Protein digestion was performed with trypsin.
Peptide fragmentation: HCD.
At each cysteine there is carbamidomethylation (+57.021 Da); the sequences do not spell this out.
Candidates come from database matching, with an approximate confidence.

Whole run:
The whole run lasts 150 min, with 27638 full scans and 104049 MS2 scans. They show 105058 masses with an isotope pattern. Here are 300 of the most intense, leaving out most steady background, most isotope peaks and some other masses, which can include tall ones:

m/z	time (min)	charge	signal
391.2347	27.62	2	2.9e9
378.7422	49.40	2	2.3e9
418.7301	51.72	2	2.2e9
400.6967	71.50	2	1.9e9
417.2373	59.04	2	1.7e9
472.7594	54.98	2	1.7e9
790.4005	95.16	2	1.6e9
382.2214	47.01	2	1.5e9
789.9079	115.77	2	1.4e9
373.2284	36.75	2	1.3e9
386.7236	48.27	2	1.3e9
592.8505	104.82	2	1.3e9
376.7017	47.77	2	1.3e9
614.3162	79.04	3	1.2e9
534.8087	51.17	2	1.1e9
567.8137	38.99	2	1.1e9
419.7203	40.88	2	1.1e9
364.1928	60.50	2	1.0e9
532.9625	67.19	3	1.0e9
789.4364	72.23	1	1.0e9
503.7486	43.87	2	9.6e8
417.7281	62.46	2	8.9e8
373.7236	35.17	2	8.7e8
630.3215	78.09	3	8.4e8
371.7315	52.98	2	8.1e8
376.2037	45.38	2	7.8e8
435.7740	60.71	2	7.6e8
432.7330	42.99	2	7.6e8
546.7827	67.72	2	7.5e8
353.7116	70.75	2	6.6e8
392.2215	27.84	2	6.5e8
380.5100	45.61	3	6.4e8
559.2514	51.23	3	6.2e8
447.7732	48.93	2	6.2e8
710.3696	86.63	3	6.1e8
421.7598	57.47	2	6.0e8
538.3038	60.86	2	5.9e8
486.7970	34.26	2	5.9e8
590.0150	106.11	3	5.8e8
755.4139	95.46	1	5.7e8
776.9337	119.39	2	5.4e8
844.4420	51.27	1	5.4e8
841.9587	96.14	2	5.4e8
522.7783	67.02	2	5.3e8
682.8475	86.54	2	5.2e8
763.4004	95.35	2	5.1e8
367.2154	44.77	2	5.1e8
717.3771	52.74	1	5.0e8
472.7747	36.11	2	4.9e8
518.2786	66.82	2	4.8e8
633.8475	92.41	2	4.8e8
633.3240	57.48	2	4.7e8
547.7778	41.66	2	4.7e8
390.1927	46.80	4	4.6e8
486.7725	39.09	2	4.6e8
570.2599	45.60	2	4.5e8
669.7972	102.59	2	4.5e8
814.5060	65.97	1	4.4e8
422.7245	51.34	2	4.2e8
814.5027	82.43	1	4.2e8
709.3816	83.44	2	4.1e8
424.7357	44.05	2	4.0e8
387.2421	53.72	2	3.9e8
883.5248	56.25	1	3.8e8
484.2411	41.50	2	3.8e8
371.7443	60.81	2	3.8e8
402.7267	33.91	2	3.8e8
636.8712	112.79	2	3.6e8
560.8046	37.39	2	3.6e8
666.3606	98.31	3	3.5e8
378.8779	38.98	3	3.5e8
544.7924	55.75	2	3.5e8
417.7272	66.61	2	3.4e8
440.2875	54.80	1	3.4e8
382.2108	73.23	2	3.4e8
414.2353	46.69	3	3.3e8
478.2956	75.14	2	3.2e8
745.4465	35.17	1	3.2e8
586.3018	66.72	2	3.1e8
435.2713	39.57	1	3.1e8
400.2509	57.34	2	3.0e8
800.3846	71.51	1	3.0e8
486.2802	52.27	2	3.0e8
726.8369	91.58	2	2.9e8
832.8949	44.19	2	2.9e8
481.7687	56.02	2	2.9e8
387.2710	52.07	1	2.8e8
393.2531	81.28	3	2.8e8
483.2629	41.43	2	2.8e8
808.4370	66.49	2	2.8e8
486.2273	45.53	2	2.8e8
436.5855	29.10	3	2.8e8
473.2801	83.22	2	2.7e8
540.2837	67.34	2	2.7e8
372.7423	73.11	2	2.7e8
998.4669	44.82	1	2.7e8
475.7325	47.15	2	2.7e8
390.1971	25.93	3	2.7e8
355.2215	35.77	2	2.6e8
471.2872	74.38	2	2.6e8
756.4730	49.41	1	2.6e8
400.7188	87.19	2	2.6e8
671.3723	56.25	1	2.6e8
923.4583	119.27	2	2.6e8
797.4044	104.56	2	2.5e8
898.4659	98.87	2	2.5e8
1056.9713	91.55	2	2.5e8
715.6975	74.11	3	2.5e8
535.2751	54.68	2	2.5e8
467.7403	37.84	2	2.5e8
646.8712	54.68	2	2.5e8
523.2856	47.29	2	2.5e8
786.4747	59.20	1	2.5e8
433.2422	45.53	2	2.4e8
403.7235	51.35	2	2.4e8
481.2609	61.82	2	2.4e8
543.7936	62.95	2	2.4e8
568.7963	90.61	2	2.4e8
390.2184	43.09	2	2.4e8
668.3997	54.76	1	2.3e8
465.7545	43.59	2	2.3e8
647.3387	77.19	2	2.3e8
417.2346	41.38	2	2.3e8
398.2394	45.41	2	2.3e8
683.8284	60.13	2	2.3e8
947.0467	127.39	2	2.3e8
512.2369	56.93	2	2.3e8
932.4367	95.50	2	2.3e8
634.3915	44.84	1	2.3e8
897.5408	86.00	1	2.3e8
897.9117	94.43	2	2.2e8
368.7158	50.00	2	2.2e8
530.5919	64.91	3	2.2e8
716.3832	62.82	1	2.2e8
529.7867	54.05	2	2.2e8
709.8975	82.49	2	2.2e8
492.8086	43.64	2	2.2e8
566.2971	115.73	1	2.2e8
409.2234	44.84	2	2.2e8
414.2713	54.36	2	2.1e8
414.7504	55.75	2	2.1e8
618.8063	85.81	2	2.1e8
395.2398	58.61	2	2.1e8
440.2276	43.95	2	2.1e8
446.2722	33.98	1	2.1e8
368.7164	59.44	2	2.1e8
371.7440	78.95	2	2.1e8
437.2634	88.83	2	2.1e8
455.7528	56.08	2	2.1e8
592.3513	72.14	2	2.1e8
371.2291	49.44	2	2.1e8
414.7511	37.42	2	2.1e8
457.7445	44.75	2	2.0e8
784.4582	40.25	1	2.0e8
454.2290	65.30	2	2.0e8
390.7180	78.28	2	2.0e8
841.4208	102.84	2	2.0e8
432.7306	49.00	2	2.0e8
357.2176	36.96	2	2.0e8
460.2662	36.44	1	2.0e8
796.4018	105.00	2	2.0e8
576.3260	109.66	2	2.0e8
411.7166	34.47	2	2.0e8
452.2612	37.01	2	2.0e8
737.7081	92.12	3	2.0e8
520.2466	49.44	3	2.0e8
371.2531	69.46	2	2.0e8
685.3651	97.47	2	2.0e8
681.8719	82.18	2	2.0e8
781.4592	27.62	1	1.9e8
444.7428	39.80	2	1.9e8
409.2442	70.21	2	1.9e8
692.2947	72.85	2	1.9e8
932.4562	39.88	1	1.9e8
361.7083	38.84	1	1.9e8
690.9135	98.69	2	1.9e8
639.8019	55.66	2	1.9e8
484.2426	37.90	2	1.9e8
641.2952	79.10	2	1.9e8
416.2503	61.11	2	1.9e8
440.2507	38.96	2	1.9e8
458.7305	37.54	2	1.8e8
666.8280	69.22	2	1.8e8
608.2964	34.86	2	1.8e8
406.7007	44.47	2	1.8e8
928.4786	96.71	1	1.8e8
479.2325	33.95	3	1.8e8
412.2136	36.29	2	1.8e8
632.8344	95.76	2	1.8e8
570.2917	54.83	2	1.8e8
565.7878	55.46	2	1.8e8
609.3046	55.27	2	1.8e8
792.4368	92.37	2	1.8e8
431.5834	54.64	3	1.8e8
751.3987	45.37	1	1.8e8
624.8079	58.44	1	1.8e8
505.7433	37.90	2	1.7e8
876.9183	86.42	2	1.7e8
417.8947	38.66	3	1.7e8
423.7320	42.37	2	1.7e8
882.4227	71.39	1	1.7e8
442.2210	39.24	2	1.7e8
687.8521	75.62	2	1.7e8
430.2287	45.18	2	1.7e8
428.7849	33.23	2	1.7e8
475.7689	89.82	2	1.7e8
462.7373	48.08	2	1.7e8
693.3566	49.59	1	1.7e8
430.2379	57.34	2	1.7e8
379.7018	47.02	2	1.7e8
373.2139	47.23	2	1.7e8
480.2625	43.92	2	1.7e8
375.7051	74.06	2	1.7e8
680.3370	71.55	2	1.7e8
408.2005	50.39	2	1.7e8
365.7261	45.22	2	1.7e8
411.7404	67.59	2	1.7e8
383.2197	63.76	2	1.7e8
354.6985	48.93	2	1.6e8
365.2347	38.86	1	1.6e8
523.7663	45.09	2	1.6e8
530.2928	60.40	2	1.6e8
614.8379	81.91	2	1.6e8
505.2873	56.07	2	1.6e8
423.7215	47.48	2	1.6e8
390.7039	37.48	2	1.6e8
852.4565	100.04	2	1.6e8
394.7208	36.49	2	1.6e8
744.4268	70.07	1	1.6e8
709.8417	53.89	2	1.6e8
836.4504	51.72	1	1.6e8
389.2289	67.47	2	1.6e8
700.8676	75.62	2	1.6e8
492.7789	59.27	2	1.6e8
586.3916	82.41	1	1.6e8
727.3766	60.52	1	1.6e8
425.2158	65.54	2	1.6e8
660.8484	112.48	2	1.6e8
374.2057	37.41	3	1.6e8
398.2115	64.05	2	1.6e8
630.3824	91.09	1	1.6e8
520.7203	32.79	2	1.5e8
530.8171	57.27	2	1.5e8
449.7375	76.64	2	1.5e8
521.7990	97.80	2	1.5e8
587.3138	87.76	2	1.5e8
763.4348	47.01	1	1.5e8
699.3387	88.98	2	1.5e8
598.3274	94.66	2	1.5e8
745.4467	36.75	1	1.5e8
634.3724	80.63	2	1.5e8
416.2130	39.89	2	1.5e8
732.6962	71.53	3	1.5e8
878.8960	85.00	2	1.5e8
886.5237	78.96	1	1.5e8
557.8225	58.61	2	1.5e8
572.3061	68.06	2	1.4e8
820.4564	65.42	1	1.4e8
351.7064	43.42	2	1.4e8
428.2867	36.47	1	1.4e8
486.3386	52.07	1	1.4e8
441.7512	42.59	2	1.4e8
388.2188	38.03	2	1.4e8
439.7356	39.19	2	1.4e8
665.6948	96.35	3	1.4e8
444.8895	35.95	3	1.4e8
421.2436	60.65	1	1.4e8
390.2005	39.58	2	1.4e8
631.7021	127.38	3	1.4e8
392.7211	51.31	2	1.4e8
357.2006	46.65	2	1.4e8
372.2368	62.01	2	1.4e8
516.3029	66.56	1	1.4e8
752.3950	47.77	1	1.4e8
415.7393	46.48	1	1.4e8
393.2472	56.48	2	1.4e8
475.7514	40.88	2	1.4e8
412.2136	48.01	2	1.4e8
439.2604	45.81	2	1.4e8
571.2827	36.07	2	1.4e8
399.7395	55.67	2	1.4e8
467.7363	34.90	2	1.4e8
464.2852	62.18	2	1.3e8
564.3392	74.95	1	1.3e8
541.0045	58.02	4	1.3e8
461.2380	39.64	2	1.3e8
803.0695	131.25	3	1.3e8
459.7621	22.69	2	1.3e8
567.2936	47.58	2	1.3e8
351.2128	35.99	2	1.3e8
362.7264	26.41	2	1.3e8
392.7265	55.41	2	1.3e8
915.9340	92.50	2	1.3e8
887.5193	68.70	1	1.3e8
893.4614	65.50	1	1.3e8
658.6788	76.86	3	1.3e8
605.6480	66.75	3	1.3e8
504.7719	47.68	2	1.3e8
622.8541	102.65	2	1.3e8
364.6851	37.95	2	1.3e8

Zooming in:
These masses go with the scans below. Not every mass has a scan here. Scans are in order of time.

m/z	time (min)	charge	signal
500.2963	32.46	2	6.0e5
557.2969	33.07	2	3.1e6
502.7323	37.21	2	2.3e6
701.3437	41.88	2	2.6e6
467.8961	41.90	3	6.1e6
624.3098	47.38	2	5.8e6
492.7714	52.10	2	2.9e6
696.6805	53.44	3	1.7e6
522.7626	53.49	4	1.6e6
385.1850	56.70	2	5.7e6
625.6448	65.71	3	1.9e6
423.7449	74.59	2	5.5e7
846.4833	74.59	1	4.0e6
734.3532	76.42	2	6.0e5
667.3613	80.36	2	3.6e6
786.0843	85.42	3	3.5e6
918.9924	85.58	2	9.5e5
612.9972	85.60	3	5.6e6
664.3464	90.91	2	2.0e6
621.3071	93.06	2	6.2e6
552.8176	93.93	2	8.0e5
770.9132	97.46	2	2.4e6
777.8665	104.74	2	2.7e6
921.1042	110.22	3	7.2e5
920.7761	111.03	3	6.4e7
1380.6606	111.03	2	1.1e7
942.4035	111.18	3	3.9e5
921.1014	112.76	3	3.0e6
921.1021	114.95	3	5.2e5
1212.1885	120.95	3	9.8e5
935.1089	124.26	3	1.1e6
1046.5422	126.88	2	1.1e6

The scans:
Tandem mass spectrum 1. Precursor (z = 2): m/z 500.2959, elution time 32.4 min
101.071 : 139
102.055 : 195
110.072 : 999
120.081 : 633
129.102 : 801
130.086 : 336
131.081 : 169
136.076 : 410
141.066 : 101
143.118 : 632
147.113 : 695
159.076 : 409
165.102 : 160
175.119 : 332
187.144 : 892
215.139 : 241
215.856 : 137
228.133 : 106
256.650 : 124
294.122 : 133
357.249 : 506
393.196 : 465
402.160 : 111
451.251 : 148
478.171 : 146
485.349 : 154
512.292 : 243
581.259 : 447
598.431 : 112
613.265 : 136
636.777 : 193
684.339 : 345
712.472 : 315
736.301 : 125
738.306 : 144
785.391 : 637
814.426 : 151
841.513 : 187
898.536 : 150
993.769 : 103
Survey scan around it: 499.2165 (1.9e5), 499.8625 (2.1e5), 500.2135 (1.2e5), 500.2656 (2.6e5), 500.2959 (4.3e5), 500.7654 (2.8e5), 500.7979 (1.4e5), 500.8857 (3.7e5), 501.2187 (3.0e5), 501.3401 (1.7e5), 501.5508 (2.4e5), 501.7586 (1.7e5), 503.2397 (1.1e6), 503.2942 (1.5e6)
Rank 1: TGENIKPLK, probability 99%
Fragment annotation: 102.055 E immonium, 129.102 y1-H2O, 130.086 y1-NH3, 131.081 a2, 141.066 b2-H2O, 147.113 y1, 159.076 b2, 357.249 y3, 402.160 b4, 485.349 y4, 598.431 y5, 712.472 y6, 841.513 y7, 898.536 y8

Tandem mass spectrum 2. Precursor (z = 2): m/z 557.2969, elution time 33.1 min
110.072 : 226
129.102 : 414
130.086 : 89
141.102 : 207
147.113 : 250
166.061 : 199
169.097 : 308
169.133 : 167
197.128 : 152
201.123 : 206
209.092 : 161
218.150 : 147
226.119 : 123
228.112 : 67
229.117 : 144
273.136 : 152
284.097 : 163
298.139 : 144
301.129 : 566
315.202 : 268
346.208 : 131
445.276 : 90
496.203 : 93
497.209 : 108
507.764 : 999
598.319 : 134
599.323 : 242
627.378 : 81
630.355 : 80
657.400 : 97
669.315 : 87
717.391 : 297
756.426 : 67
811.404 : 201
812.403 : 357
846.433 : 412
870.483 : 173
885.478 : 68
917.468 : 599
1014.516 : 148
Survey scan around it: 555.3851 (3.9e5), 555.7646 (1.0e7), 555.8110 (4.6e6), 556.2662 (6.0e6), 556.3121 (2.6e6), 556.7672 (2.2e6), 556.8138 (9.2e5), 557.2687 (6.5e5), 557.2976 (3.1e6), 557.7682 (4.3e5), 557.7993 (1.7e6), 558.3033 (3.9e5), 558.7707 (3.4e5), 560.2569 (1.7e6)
Rank 1: VPAESNAVQAK, probability 99%
Fragment annotation: 129.102 y1-H2O, 130.086 y1-NH3, 141.102 int PA-CO, 147.113 y1, 169.097 int PA, 169.133 a2, 197.128 b2, 201.123 y2-NH3, 218.150 y2, 298.139 int PAE, 346.208 y3, 445.276 y4, 507.764 y10²⁺, 630.355 y6, 669.315 b7, 717.391 y7, 846.433 y8, 917.468 y9, 1014.516 y10

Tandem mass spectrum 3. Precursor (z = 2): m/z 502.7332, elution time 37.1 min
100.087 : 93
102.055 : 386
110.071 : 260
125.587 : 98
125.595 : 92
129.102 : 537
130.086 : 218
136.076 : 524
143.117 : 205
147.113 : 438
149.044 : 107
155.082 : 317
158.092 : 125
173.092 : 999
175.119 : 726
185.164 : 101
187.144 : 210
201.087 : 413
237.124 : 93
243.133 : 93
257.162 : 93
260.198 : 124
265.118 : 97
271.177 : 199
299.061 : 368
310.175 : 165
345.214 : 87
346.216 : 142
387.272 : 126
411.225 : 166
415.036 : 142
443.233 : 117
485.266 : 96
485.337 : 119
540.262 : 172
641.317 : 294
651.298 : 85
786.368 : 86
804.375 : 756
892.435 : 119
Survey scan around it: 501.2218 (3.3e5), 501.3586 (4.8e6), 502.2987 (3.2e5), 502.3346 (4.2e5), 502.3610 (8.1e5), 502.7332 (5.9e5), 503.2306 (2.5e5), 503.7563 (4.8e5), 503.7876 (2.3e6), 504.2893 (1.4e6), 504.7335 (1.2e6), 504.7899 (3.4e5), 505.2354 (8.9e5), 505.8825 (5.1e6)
Rank 1: AEYTETYK, probability 99%
Fragment annotation: 102.055 E immonium, 129.102 y1-H2O, 130.086 y1-NH3, 136.076 Y immonium, 147.113 y1, 173.092 a2, 201.087 b2, 237.124 int YT-CO, 265.118 int YT, 310.175 y2, 411.225 y3, 540.262 y4, 641.317 y5, 786.368 y6-H2O, 804.375 y6

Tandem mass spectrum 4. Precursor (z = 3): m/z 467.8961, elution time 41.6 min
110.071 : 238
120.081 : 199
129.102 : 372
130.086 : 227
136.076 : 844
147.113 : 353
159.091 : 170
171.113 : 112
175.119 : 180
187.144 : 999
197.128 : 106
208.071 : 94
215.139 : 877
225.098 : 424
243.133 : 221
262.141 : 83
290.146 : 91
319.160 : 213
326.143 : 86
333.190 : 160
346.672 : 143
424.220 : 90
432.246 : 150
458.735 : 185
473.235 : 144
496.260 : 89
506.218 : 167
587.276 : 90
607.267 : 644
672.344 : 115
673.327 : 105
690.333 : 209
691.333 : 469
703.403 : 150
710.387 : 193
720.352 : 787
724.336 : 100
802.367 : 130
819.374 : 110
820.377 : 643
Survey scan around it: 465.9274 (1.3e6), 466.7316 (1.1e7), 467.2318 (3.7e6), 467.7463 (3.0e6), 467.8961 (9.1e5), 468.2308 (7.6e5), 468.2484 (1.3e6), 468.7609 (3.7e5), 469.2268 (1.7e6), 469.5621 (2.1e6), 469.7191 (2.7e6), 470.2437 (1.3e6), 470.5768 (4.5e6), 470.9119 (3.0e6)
Rank 1: YGGTSVLHNPNDK, probability 90%
Fragment annotation: 110.071 H immonium, 129.102 y1-H2O, 130.086 y1-NH3, 136.076 Y immonium, 147.113 y1, 262.141 y2, 473.235 y4, 587.276 y5, 724.336 y6

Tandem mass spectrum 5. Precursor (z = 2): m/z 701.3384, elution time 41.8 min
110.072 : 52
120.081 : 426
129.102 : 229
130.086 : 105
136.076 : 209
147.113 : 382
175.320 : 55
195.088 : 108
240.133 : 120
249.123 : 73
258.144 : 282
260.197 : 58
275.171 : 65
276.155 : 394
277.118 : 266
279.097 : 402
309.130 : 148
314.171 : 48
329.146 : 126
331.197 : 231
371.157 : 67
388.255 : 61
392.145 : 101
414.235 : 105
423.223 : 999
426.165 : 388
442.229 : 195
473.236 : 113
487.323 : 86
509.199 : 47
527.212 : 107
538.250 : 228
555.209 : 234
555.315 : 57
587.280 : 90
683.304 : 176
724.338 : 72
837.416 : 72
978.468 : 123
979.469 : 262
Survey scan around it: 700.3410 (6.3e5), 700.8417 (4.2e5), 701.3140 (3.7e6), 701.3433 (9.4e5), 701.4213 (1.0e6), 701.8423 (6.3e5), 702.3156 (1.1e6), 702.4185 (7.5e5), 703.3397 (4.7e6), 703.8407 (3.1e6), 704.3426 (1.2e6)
Same neutral mass as scan 4, at another charge and at about the same time. Recurring here: that scan's y1, y4, y5 and y6.
Rank 1: YGGTSVLHNPNDK, probability 90%
Fragment annotation: 110.072 H immonium, 129.102 y1-H2O, 130.086 y1-NH3, 136.076 Y immonium, 147.113 y1, 473.236 y4, 587.280 y5, 724.338 y6, 837.416 y7

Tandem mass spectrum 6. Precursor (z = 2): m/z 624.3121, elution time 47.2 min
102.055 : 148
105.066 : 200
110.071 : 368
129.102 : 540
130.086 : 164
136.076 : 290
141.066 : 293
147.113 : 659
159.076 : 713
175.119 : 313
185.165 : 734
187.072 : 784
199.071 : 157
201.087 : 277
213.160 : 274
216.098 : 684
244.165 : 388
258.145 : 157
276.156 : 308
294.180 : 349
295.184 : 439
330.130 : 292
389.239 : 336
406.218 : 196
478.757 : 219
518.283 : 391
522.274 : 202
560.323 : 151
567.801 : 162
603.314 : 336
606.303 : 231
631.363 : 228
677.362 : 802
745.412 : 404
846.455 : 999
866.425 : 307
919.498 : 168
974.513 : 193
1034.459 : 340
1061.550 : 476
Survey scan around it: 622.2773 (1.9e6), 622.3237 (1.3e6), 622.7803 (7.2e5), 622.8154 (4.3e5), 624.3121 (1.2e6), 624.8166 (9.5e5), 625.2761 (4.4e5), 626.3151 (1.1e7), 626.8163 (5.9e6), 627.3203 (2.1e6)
Rank 1: GESQTNIEIEK, probability 99%
Fragment annotation: 102.055 E immonium, 129.102 y1-H2O, 130.086 y1-NH3, 147.113 y1, 159.076 a2, 187.072 b2, 216.098 int SQ, 258.145 y2-H2O, 276.156 y2, 389.239 y3, 478.757 y8-H2O²⁺, 518.283 y4, 522.274 y9-H2O²⁺, 631.363 y5, 745.412 y6, 846.455 y7, 974.513 y8, 1061.550 y9

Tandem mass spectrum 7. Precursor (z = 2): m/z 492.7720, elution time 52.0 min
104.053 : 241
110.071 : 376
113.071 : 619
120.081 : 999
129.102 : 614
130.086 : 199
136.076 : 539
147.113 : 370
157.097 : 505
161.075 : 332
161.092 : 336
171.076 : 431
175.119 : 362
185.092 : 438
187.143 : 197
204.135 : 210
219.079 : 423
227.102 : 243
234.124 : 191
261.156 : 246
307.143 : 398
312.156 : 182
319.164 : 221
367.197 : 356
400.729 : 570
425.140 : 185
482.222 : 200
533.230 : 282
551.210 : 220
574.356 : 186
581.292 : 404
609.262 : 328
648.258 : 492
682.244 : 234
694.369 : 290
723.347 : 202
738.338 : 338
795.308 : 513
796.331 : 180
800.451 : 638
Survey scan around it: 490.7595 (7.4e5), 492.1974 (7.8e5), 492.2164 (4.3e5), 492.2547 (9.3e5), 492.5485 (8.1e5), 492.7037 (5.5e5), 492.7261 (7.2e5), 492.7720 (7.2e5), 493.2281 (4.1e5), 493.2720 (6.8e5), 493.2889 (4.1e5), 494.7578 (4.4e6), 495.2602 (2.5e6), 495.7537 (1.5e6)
Rank 1: PSPEISINK, probability 98%
Fragment annotation: 129.102 y1-H2O, 130.086 y1-NH3, 147.113 y1, 157.097 a2, 185.092 b2, 261.156 y2, 400.729 y7²⁺, 574.356 y5, 800.451 y7

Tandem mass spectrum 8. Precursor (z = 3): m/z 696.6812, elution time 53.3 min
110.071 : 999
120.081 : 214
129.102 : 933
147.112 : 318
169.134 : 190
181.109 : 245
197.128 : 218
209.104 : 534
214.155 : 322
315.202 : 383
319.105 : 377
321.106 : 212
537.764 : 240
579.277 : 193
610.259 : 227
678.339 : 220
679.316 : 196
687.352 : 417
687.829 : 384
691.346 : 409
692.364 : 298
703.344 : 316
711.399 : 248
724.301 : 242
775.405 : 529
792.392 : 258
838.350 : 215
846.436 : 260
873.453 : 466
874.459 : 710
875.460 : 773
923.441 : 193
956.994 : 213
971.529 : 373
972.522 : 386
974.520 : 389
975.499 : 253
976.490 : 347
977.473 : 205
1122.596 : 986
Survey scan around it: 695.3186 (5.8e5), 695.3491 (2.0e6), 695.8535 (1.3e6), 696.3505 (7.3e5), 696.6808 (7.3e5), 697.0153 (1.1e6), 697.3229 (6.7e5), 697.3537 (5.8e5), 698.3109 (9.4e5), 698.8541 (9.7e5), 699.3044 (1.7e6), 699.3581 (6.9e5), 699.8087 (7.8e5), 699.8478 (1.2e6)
Rank 1: HAADSQNNKPSFVFGQAAAK, probability 90%
Fragment annotation: 110.071 H immonium, 120.081 F immonium, 129.102 y1-H2O, 147.112 y1, 181.109 a2, 209.104 b2, 610.259 b6, 724.301 b7, 838.350 b8, 1122.596 y11

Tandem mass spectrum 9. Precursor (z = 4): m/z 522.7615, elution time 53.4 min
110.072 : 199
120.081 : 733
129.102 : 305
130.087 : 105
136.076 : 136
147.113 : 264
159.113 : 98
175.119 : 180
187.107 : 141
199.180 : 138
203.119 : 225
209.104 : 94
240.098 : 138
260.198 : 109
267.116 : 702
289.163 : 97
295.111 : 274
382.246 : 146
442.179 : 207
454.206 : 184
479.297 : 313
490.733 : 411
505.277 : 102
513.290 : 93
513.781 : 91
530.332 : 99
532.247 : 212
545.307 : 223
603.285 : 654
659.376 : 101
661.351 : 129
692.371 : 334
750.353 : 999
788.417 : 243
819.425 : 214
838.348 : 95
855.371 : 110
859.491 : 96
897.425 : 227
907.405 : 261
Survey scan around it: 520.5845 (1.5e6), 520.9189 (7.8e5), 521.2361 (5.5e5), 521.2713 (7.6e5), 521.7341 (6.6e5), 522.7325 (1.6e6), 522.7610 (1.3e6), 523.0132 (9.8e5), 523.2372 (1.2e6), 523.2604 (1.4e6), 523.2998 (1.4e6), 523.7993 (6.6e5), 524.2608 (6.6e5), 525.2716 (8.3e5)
The same neutral mass as scan 8, in a different charge state and at about the same time. The peaks in common include that scan's b2, b8 and y1.
Rank 1: HAADSQNNKPSFVFGQAAAK, probability 90%
Fragment annotation: 110.072 H immonium, 120.081 F immonium, 129.102 y1-H2O, 130.087 y1-NH3, 147.113 y1, 209.104 b2, 532.247 b10²⁺, 545.307 y6, 692.371 y7, 838.348 b8

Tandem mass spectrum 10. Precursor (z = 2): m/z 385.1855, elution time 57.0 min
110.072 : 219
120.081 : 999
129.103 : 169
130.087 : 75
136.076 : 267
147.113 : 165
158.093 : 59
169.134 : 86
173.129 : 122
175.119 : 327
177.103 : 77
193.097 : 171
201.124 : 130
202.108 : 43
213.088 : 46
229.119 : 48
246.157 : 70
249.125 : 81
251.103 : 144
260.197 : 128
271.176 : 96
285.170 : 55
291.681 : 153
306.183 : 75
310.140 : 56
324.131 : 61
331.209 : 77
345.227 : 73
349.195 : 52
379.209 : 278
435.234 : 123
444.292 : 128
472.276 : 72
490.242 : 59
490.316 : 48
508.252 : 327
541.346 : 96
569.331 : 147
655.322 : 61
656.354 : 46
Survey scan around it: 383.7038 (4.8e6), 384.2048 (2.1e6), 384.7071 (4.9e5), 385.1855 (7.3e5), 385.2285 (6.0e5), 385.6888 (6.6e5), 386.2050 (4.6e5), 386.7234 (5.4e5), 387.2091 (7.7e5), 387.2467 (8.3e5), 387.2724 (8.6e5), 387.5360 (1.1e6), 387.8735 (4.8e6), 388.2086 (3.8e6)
Rank 1: GGFEGFR, probability 98%
Fragment annotation: 120.081 F immonium, 158.093 y1-NH3, 175.119 y1, 379.209 y3, 490.242 y4-H2O, 508.252 y4, 655.322 y5

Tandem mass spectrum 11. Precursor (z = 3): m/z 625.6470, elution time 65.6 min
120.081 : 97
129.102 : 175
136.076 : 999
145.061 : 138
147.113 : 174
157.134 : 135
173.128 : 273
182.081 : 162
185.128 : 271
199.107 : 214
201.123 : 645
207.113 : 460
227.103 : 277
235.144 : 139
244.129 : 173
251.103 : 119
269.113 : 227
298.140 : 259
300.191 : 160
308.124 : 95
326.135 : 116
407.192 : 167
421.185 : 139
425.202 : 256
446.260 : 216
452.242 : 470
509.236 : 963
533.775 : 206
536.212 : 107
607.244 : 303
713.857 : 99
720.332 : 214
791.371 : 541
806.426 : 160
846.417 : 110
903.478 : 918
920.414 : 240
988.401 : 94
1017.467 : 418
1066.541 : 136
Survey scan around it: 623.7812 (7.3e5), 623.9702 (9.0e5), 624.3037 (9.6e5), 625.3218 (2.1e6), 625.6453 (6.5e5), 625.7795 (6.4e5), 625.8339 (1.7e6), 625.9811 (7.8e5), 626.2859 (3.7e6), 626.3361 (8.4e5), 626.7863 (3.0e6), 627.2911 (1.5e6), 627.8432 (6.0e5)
Rank 1: no confident match

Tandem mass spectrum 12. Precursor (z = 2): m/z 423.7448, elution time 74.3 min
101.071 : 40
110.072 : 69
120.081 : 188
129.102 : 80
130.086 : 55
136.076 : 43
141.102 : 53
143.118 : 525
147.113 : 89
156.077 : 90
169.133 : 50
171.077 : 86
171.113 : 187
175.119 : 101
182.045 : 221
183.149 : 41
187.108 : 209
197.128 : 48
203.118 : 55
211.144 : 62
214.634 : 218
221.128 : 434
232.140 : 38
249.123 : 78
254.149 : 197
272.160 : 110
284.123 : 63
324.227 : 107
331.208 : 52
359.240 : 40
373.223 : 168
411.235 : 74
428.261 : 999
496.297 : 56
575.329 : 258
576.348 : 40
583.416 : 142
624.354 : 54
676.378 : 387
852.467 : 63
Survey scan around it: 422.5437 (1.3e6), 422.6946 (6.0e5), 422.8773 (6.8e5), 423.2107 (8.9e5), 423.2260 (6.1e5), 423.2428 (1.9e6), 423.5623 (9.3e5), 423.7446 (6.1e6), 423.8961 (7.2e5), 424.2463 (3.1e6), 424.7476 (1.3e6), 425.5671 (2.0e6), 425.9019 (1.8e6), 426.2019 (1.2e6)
Rank 1: GLTFPVGR, probability 99%
Fragment annotation: 120.081 F immonium, 143.118 a2, 169.133 int PV-CO, 171.113 b2, 175.119 y1, 197.128 int PV, 214.634 y4²⁺, 221.128 int TF-CO, 232.140 y2, 249.123 int TF, 254.149 b3-H2O, 272.160 b3, 331.208 y3, 411.235 y4-NH3, 428.261 y4, 575.329 y5, 676.378 y6

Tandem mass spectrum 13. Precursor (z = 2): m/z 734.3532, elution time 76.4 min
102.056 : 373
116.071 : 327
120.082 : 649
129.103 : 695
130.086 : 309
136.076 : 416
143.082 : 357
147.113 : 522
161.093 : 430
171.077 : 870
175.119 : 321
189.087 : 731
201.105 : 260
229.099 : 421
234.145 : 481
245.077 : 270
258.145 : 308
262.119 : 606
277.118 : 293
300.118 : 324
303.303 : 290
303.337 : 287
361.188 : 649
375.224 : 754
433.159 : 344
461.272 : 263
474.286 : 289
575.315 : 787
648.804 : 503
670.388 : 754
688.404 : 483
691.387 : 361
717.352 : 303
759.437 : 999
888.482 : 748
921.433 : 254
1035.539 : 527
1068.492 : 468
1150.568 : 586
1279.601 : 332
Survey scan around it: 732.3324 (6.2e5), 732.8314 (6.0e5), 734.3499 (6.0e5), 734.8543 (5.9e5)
Rank 1: STEDFEAINNISK, probability 99%
Fragment annotation: 102.056 E immonium, 120.082 F immonium, 129.103 y1-H2O, 130.086 y1-NH3, 147.113 y1, 161.093 a2, 171.077 b2-H2O, 189.087 b2, 234.145 y2, 245.077 int ED, 277.118 int FE, 300.118 b3-H2O, 433.159 b4, 461.272 y4, 575.315 y5, 670.388 y6-H2O, 688.404 y6, 759.437 y7, 888.482 y8, 1035.539 y9, 1150.568 y10, 1279.601 y11

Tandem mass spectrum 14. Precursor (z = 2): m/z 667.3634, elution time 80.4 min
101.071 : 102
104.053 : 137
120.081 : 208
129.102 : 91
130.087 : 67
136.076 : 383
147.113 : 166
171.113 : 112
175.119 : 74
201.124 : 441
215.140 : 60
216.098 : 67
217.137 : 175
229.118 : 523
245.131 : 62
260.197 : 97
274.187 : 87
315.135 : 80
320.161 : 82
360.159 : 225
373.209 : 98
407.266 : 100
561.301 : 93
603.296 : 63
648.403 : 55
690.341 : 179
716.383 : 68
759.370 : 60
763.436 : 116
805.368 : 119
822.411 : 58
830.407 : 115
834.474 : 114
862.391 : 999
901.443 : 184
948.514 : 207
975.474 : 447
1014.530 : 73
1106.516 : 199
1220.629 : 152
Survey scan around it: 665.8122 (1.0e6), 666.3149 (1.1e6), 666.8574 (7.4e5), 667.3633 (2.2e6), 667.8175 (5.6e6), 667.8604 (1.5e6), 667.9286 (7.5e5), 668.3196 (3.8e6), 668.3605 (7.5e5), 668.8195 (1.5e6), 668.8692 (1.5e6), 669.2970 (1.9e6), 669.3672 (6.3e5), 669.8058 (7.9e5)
Rank 1: IGSQNADQLFLK, probability 99%
Fragment annotation: 101.071 Q immonium, 120.081 F immonium, 129.102 y1-H2O, 130.087 y1-NH3, 147.113 y1, 171.113 b2, 260.197 y2, 407.266 y3, 648.403 y5, 763.436 y6, 834.474 y7, 948.514 y8, 1220.629 y11
Looks chimeric with: DIMIGDEASEVR, 2+, precursor 667.81. Ions: 175.119 y1, 229.118 b2, 274.187 y2, 360.159 b3, 561.301 y5, 690.341 y6, 805.368 y7, 862.391 y8, 975.474 y9, 1106.516 y10

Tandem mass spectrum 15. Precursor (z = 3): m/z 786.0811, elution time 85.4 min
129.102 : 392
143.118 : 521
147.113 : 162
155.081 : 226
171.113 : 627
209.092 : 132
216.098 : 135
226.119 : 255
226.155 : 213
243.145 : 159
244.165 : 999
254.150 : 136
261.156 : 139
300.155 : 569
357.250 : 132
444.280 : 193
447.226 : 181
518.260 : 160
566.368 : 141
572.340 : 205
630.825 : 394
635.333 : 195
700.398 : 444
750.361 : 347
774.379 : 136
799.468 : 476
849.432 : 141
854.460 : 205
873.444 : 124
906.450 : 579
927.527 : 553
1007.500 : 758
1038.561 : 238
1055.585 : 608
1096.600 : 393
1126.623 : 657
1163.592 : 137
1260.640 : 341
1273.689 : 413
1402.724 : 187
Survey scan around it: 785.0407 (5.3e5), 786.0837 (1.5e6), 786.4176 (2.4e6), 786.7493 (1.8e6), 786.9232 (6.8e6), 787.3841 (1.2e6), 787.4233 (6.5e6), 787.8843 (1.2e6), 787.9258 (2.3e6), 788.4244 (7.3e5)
Rank 1: NKPLLSINTDPGVTGVDSSSLNK, probability 99%
Fragment annotation: 129.102 y1-H2O, 147.113 y1, 226.119 b2-NH3, 243.145 b2, 254.150 int PGV, 261.156 y2, 566.368 b5, 630.825 y13²⁺, 635.333 y6, 750.361 y7, 849.432 y8, 906.450 y9, 1007.500 y10, 1096.600 b10, 1163.592 y12, 1260.640 y13

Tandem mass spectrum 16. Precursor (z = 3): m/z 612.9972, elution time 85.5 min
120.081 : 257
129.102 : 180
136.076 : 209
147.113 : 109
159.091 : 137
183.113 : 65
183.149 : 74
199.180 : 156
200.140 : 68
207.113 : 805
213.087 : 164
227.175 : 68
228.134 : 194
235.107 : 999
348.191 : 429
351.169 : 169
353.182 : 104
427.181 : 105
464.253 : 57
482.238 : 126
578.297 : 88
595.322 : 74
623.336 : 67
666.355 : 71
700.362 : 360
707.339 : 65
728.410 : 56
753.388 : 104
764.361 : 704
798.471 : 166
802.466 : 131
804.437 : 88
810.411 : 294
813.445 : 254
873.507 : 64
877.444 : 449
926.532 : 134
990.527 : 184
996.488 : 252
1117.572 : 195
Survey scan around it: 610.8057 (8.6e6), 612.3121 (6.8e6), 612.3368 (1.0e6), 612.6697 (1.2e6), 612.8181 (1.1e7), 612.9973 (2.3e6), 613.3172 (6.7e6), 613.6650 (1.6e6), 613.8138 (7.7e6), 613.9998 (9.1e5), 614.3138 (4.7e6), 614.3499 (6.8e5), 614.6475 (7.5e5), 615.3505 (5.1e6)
Rank 1: YAFPIKPISNDETTLK, probability 85%
Fragment annotation: 120.081 F immonium, 129.102 y1-H2O, 136.076 Y immonium, 147.113 y1, 207.113 a2, 235.107 b2, 623.336 y11²⁺, 728.410 y13²⁺, 1117.572 y10

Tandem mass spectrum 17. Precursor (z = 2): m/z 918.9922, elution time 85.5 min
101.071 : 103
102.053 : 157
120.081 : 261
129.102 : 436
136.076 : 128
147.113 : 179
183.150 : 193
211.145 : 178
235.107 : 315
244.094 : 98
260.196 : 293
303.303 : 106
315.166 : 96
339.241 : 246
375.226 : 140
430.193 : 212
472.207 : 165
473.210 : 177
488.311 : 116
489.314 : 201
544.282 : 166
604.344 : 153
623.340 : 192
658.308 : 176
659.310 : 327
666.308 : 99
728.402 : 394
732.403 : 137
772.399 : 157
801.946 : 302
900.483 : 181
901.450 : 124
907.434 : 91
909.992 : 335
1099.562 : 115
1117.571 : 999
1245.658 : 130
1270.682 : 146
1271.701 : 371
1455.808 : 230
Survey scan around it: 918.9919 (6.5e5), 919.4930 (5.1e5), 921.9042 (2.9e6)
Same neutral mass as scan 16, in a different charge state and at about the same time. Shared peaks include that scan's b2, y1, y10, y11²⁺ and y13²⁺.
Rank 1: YAFPIKPISNDETTLK, probability 90%
Fragment annotation: 120.081 F immonium, 129.102 y1-H2O, 136.076 Y immonium, 147.113 y1, 183.150 int PI-CO, 211.145 int PI, 235.107 b2, 260.196 y2, 315.166 int ISN, 339.241 int PIK, 430.193 int ISND, 623.340 y11²⁺, 728.402 y13²⁺, 801.946 y14²⁺, 907.434 y8, 909.992 prec-H2O²⁺, 1099.562 y10-H2O, 1117.571 y10, 1245.658 y11, 1455.808 y13

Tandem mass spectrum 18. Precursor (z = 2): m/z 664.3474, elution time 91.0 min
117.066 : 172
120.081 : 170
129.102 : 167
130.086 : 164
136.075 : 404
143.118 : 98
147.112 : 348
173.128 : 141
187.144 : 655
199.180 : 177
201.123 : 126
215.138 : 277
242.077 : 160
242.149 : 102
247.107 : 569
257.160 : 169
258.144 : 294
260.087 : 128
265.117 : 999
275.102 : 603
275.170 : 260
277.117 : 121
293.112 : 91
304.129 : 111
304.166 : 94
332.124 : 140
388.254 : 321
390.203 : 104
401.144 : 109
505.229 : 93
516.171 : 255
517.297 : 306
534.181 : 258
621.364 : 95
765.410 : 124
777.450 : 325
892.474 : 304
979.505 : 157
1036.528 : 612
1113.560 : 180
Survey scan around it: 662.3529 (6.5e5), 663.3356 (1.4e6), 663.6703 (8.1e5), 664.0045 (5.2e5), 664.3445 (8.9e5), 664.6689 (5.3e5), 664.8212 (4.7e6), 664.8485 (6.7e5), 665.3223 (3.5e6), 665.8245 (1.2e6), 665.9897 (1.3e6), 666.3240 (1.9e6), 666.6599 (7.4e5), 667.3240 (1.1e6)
Rank 1: TLANYYENLVK, probability 60%
Fragment annotation: 129.102 y1-H2O, 130.086 y1-NH3, 136.075 Y immonium, 147.112 y1, 187.144 a2, 215.138 b2, 765.410 y6, 1113.560 y9

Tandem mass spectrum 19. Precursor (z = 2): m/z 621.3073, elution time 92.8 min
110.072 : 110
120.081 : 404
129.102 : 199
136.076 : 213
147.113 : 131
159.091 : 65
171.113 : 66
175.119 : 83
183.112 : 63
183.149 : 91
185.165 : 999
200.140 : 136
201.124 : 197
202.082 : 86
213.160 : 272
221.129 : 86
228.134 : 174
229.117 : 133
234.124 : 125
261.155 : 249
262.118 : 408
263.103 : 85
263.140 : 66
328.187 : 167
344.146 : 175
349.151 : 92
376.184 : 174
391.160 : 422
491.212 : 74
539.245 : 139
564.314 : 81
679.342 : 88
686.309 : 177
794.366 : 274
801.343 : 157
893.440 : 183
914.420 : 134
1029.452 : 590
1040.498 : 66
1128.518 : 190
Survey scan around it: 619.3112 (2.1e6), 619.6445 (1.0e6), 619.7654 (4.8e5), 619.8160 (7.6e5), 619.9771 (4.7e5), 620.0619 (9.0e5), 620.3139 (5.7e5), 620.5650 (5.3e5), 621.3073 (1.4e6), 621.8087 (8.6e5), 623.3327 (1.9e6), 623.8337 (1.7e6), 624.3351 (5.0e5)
Rank 1: IVDLDFYDNK, probability 99%
Fragment annotation: 120.081 F immonium, 129.102 y1-H2O, 136.076 Y immonium, 147.113 y1, 185.165 a2, 201.124 int DL-CO, 213.160 b2, 229.117 int DL, 261.155 y2, 263.103 int DF, 328.187 b3, 344.146 int DLD, 376.184 y3, 491.212 int DLDF, 539.245 y4, 686.309 y5, 801.343 y6, 914.420 y7, 1029.452 y8, 1128.518 y9

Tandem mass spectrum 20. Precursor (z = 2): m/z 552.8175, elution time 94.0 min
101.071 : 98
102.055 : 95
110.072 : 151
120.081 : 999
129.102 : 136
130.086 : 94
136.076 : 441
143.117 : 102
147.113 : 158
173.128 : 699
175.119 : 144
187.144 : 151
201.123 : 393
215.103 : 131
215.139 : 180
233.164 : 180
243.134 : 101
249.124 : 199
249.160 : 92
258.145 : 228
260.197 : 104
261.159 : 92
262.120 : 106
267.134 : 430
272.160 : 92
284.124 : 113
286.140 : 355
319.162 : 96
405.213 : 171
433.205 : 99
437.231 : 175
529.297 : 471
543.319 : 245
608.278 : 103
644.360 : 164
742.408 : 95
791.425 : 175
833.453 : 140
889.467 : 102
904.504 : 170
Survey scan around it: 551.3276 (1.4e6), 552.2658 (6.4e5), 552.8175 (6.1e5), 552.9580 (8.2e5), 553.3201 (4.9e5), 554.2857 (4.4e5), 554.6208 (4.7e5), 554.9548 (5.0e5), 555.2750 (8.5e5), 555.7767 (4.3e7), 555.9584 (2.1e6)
Rank 1: SILFTPADIK, probability 99%
Fragment annotation: 120.081 F immonium, 129.102 y1-H2O, 130.086 y1-NH3, 147.113 y1, 173.128 a2, 201.123 b2, 260.197 y2, 272.160 y5²⁺, 284.124 int PAD, 543.319 y5, 644.360 y6, 791.425 y7, 904.504 y8

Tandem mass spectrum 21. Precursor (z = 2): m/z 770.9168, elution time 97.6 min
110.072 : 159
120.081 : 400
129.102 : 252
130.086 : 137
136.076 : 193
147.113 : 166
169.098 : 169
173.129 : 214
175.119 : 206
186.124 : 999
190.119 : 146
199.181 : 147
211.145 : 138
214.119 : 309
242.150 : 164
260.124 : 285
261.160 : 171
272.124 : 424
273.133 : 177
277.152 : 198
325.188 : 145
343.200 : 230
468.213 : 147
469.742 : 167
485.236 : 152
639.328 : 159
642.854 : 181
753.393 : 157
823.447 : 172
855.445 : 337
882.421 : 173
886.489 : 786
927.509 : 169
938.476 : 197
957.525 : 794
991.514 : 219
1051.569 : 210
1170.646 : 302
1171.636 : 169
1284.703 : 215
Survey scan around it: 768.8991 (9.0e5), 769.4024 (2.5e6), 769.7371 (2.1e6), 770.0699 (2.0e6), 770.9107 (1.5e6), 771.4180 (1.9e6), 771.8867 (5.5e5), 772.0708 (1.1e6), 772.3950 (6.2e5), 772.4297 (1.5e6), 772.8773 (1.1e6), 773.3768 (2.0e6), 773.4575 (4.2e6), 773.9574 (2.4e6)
Rank 1: VDGVNVAPEVDSVLK, probability 90%
Fragment annotation: 129.102 y1-H2O, 130.086 y1-NH3, 147.113 y1, 272.124 b3, 468.213 b5-NH3, 485.236 b5, 886.489 y8, 957.525 y9, 1170.646 y11

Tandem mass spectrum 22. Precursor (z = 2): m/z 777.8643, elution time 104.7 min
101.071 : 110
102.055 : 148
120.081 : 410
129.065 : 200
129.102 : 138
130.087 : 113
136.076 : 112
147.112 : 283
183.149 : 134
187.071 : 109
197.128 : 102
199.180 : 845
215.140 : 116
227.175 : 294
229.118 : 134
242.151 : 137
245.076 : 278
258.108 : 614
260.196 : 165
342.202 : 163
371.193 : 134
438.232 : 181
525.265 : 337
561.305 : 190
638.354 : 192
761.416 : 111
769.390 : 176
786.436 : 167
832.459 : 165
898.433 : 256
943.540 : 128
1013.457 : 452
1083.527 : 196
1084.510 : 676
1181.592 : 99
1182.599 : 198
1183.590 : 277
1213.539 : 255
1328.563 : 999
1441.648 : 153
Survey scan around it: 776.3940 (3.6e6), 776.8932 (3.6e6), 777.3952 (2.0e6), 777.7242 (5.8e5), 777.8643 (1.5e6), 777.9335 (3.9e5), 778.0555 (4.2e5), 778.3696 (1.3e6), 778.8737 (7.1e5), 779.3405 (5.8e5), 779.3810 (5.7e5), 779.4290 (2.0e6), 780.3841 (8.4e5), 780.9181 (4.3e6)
Rank 1: ILDEADEMLSSGFK, probability 90%
Fragment annotation: 102.055 E immonium, 120.081 F immonium, 129.102 y1-H2O, 130.087 y1-NH3, 147.112 y1, 187.071 int AD, 199.180 a2, 227.175 b2, 229.118 int LD, 245.076 int DE, 342.202 b3, 438.232 y4, 525.265 y5, 638.354 y6, 769.390 y7, 898.433 y8, 1013.457 y9, 1213.539 y11, 1328.563 y12, 1441.648 y13

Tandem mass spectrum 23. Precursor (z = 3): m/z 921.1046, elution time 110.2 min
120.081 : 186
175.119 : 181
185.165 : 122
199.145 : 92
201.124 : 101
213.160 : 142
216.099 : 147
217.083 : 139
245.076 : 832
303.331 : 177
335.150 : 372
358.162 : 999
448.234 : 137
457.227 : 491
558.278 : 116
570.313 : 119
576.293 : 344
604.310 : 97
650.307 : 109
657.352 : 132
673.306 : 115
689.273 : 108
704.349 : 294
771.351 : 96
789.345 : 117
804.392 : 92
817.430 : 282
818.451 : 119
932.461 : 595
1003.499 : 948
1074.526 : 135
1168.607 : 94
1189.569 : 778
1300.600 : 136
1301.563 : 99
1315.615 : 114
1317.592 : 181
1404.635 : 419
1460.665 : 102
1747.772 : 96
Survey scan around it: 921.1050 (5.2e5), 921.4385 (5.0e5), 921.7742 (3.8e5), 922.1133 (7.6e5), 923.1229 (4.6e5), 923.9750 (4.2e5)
Rank 1: DEIVLSGNSVEDVSQN[Deamidated]AADLQQICR, probability 98%
Fragment annotation: 175.119 y1, 185.165 int IV-CO, 201.124 int LS, 213.160 int IV, 216.099 int SQ, 217.083 a2, 245.076 b2, 335.150 y2, 358.162 b3, 448.234 y3, 457.227 b4, 558.278 y4-H2O, 570.313 b5, 576.293 y4, 650.307 y11-H2O²⁺, 657.352 b6, 704.349 y5, 817.430 y6, 932.461 y7, 1003.499 y8, 1074.526 y9, 1189.569 y10, 1300.600 y11-NH3, 1404.635 y12, 1747.772 y15

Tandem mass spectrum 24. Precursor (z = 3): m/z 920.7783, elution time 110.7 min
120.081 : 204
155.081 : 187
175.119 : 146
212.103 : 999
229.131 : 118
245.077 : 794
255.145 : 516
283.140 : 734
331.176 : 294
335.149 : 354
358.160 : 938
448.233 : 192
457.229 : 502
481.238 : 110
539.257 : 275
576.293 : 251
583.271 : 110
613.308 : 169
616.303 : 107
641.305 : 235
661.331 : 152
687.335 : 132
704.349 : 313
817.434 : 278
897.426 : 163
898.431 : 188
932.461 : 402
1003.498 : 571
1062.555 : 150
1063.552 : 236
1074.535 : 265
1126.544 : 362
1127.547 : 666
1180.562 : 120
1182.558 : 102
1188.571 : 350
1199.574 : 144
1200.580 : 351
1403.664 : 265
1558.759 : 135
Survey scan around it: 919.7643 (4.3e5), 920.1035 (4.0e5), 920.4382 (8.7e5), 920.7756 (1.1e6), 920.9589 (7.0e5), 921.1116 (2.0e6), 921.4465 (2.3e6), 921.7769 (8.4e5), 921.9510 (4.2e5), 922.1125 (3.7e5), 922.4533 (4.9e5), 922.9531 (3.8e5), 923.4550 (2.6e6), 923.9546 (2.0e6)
Compared with scan 23, the neutral mass is about 0.98 Da lighter. The peaks in common include that scan's y2, y3, y4, y5, y6, y7, y8 and y9. Moved by the same mass: that scan's y10 to 1188.571, y12 to 1403.664.
Rank 1: DEIVLSGNSVEDVSQNAADLQQICR, probability 99%
Fragment annotation: 175.119 y1, 245.077 b2, 335.149 y2, 358.160 b3, 448.233 y3, 457.229 b4, 576.293 y4, 704.349 y5, 817.434 y6, 897.426 b9-H2O, 932.461 y7, 1003.498 y8, 1074.535 y9, 1188.571 y10, 1403.664 y12

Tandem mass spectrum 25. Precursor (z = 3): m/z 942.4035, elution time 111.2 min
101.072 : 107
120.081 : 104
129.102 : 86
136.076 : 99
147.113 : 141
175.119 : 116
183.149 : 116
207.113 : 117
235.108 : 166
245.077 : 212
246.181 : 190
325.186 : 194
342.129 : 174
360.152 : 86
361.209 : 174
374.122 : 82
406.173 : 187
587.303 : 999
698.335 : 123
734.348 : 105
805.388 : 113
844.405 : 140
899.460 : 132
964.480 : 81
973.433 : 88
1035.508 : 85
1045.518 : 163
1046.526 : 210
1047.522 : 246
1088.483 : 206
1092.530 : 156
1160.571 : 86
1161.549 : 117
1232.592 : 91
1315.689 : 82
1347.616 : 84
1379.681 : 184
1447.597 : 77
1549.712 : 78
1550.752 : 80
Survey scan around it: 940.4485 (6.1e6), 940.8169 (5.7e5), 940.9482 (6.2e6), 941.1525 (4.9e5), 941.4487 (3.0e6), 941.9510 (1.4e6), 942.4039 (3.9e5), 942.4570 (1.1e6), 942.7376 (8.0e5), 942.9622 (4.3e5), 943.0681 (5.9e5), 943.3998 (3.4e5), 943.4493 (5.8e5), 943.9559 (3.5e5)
Rank 1: FDPINFATVDEEDDEDEEQPEDVK, probability 90%
Fragment annotation: 101.072 Q immonium, 120.081 F immonium, 129.102 y1-H2O, 147.113 y1, 235.108 a2, 245.077 int DE, 246.181 y2, 325.186 int PIN, 342.129 int PED, 360.152 b3, 361.209 y3, 374.122 int DEE, 587.303 y5, 698.335 y6-NH3, 734.348 b6, 805.388 b7, 844.405 y7, 973.433 y8, 1088.483 y9, 1447.597 y12

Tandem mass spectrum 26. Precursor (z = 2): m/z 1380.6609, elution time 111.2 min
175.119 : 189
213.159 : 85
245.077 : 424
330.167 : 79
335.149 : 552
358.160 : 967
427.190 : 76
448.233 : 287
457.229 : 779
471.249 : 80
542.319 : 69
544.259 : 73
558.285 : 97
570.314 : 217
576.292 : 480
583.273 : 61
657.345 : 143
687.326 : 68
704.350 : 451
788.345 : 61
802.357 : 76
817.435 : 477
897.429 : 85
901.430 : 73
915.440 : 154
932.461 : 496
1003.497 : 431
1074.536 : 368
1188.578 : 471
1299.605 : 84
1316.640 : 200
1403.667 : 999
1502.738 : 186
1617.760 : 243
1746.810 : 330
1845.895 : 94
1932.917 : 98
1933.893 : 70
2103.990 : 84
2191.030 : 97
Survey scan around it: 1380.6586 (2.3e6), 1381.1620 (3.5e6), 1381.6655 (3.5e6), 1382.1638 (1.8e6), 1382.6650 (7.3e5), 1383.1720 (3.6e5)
The same neutral mass as scan 24, in a different charge state. Shared peaks include that scan's y4, y5, y6, y7, y8, y9, y10 and y12.
Rank 1: DEIVLSGNSVEDVSQNAADLQQICR, probability 99%
Fragment annotation: 175.119 y1, 213.159 int IV, 245.077 b2, 330.167 a3, 335.149 y2, 358.160 b3, 448.233 y3, 457.229 b4, 542.319 a5, 558.285 y4-H2O, 570.314 b5, 576.292 y4, 657.345 b6, 687.326 y5-NH3, 704.350 y5, 817.435 y6, 897.429 b9-H2O, 915.440 b9, 932.461 y7, 1003.497 y8, 1074.536 y9, 1188.578 y10, 1299.605 y11-NH3, 1316.640 y11, 1403.667 y12, 1502.738 y13, 1617.760 y14, 1746.810 y15, 1932.917 y17

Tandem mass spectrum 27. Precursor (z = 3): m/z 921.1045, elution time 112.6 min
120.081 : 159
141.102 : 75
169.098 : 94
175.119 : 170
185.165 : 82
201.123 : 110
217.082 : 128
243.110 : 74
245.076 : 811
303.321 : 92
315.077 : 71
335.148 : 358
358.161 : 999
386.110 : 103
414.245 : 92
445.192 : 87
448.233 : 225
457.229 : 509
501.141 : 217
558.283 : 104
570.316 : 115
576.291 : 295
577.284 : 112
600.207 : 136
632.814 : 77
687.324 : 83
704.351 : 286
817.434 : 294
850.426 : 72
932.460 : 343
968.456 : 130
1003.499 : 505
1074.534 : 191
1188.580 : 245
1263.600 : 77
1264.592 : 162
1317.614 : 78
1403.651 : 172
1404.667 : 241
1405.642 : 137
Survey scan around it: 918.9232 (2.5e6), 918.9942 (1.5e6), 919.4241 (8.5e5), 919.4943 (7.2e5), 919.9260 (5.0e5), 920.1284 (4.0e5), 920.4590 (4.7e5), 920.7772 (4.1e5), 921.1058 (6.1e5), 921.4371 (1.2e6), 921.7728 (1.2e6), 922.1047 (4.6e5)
Same precursor as scan 23, but 2 min later. A modification may sit on another residue here, which would move the fragments between the two sites. The peaks in common include that scan's y2, y3, y4, y5, y6, y7, y8 and y9.
Rank 1: DEIVLSGNSVEDVSQ[Deamidated]NAADLQQICR, probability 60% or DEIVLSGN[Deamidated]SVEDVSQNAADLQQICR, probability 25% or DEIVLSGNSVEDVSQNAADLQQICR with an M+1 precursor, probability 10%
Fragment annotation (best match): 175.119 y1, 201.123 int LS, 217.082 a2, 245.076 b2, 335.148 y2, 358.161 b3, 448.233 y3, 457.229 b4, 558.283 y4-H2O, 570.316 b5, 576.291 y4, 687.324 y5-NH3, 704.351 y5, 817.434 y6, 932.460 y7, 1003.499 y8, 1074.534 y9, 1188.580 y10, 1317.614 y11

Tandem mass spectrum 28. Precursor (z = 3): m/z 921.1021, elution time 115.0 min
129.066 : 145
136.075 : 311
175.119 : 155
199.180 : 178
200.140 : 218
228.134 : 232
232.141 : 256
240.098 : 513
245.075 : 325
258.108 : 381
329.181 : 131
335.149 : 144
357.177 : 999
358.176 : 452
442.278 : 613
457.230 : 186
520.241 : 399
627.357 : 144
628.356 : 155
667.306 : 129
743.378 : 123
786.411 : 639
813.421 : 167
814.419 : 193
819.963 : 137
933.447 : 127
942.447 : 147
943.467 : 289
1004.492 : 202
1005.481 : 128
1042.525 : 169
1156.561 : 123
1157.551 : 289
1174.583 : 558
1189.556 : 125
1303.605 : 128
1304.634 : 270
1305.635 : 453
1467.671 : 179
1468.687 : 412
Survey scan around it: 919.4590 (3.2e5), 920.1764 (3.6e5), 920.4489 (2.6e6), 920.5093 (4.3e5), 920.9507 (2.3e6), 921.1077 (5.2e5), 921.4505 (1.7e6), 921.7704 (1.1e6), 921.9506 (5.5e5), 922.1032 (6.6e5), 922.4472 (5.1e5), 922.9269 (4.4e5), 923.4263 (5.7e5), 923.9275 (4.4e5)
Rank 1: DEIVLSGNSVEDVSQNAADLQ[Deamidated]QICR, probability 45% or DEIVLSGNSVEDVSQNAADLQQ[Deamidated]ICR, probability 40%
The site of the modification is ambiguous.
Fragment annotation (best match): 175.119 y1, 245.075 b2, 335.149 y2, 457.230 b4, 933.447 y7, 1004.492 y8, 1189.556 y10

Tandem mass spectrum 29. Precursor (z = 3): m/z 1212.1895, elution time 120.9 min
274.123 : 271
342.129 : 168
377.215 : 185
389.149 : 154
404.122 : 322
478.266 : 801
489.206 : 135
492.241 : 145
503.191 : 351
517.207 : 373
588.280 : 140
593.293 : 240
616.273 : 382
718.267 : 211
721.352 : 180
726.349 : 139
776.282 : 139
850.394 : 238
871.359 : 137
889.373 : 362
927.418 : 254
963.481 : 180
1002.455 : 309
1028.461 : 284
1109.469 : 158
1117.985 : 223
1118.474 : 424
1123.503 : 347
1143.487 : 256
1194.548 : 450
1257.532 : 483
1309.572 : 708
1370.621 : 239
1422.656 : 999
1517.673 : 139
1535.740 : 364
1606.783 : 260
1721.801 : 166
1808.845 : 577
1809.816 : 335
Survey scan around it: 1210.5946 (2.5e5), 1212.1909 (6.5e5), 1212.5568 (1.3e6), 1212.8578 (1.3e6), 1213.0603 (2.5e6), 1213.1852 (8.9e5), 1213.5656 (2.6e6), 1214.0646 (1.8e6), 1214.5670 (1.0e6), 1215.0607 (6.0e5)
Rank 1: GNNNNSIDDINTQPDEFNDFLNDTSNSFDTTR, probability 90%
Fragment annotation: 342.129 int PDE, 377.215 y3, 492.241 y4, 718.267 int PDEFND, 726.349 y6, 927.418 y8, 1028.461 y9, 1109.469 y19-NH3²⁺, 1117.985 y19²⁺, 1143.487 y10, 1257.532 y11, 1370.621 y12, 1517.673 y13
Looks chimeric with: ICDQVSDAILDACLEQDPFSK, 2+, precursor 1212.56. Ions: 274.123 b2, 389.149 b3, 478.266 y4, 517.207 b4, 593.293 y5, 616.273 b5, 721.352 y6, 850.394 y7, 889.373 b8, 963.481 y8, 1002.455 b9, 1123.503 y9, 1194.548 y10, 1309.572 y11, 1422.656 y12, 1535.740 y13, 1606.783 y14, 1721.801 y15, 1808.845 y16

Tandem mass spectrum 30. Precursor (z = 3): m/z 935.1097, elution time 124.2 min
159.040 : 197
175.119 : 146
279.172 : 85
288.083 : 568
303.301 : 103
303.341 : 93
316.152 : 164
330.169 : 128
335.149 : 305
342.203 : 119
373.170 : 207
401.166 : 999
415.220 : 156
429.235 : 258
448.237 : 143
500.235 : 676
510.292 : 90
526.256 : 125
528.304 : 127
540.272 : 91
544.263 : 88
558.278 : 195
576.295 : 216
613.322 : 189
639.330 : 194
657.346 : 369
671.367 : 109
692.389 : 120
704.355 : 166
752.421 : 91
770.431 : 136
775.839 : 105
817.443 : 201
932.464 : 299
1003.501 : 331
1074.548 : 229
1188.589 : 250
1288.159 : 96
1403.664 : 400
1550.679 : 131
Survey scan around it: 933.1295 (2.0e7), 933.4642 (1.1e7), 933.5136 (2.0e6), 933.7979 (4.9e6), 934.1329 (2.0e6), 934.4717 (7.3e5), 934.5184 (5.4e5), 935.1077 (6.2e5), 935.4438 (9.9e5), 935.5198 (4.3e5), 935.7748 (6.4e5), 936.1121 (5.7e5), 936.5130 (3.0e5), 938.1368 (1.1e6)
Relative to scan 24, the neutral mass is about 42.99 Da heavier. The peaks in common include that scan's y4, y5, y6, y7, y8, y9, y10 and y12. Shifted by that mass: scan 24's b3 to 401.166, b4 to 500.235.
Rank 1: [Carbamyl]-DEIVLSGNSVEDVSQNAADLQQICR, probability 90%
Fragment annotation: 159.040 b1, 175.119 y1, 288.083 b2, 316.152 int SVE, 335.149 y2, 342.203 int EIV, 373.170 a3, 401.166 b3, 448.237 y3, 500.235 b4, 576.295 y4, 613.322 b5, 704.355 y5, 817.443 y6, 932.464 y7, 1003.501 y8, 1074.548 y9, 1188.589 y10, 1403.664 y12

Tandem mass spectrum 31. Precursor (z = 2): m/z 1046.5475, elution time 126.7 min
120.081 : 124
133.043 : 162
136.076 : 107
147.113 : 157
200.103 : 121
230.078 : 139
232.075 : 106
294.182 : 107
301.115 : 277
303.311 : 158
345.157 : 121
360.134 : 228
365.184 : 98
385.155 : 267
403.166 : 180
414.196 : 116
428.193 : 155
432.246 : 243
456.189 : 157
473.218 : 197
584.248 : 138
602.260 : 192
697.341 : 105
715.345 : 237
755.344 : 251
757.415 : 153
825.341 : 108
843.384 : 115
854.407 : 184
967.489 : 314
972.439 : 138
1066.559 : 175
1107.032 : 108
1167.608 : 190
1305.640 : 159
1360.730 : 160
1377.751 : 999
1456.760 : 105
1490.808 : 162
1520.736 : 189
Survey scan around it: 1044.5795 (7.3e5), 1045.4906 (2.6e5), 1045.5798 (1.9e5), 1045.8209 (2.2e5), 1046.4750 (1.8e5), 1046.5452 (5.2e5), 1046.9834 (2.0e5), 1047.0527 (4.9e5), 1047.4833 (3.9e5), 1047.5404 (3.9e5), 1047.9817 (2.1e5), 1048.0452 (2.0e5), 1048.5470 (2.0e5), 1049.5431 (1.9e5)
Rank 1: none found

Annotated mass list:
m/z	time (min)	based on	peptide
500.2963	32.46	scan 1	TGENIKPLK
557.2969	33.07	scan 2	VPAESNAVQAK
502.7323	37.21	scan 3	AEYTETYK
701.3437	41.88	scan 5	YGGTSVLHNPNDK
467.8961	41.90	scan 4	YGGTSVLHNPNDK
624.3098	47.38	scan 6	GESQTNIEIEK
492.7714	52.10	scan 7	PSPEISINK
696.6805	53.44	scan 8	HAADSQNNKPSFVFGQAAAK
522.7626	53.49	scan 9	HAADSQNNKPSFVFGQAAAK
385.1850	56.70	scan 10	GGFEGFR
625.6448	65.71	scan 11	not assigned
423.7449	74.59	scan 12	GLTFPVGR
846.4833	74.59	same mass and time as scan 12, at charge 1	GLTFPVGR
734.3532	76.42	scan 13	STEDFEAINNISK
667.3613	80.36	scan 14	IGSQNADQLFLK
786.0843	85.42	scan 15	NKPLLSINTDPGVTGVDSSSLNK
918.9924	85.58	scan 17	YAFPIKPISNDETTLK
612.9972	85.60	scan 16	YAFPIKPISNDETTLK
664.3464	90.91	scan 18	TLANYYENLVK (uncertain)
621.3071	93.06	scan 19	IVDLDFYDNK
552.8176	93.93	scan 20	SILFTPADIK
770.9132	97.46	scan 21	VDGVNVAPEVDSVLK
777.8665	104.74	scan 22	ILDEADEMLSSGFK
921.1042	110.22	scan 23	DEIVLSGNSVEDVSQN[Deamidated]AADLQQICR
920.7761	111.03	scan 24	DEIVLSGNSVEDVSQNAADLQQICR
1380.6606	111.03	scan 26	DEIVLSGNSVEDVSQNAADLQQICR
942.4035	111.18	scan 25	FDPINFATVDEEDDEDEEQPEDVK
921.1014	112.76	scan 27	DEIVLSGNSVEDVSQ[Deamidated]NAADLQQICR (modification uncertain)
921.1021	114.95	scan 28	DEIVLSGNSVEDVSQNAADLQ[Deamidated]QICR (site uncertain)
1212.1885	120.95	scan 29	GNNNNSIDDINTQPDEFNDFLNDTSNSFDTTR
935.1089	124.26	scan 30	[Carbamyl]-DEIVLSGNSVEDVSQNAADLQQICR
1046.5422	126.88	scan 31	not assigned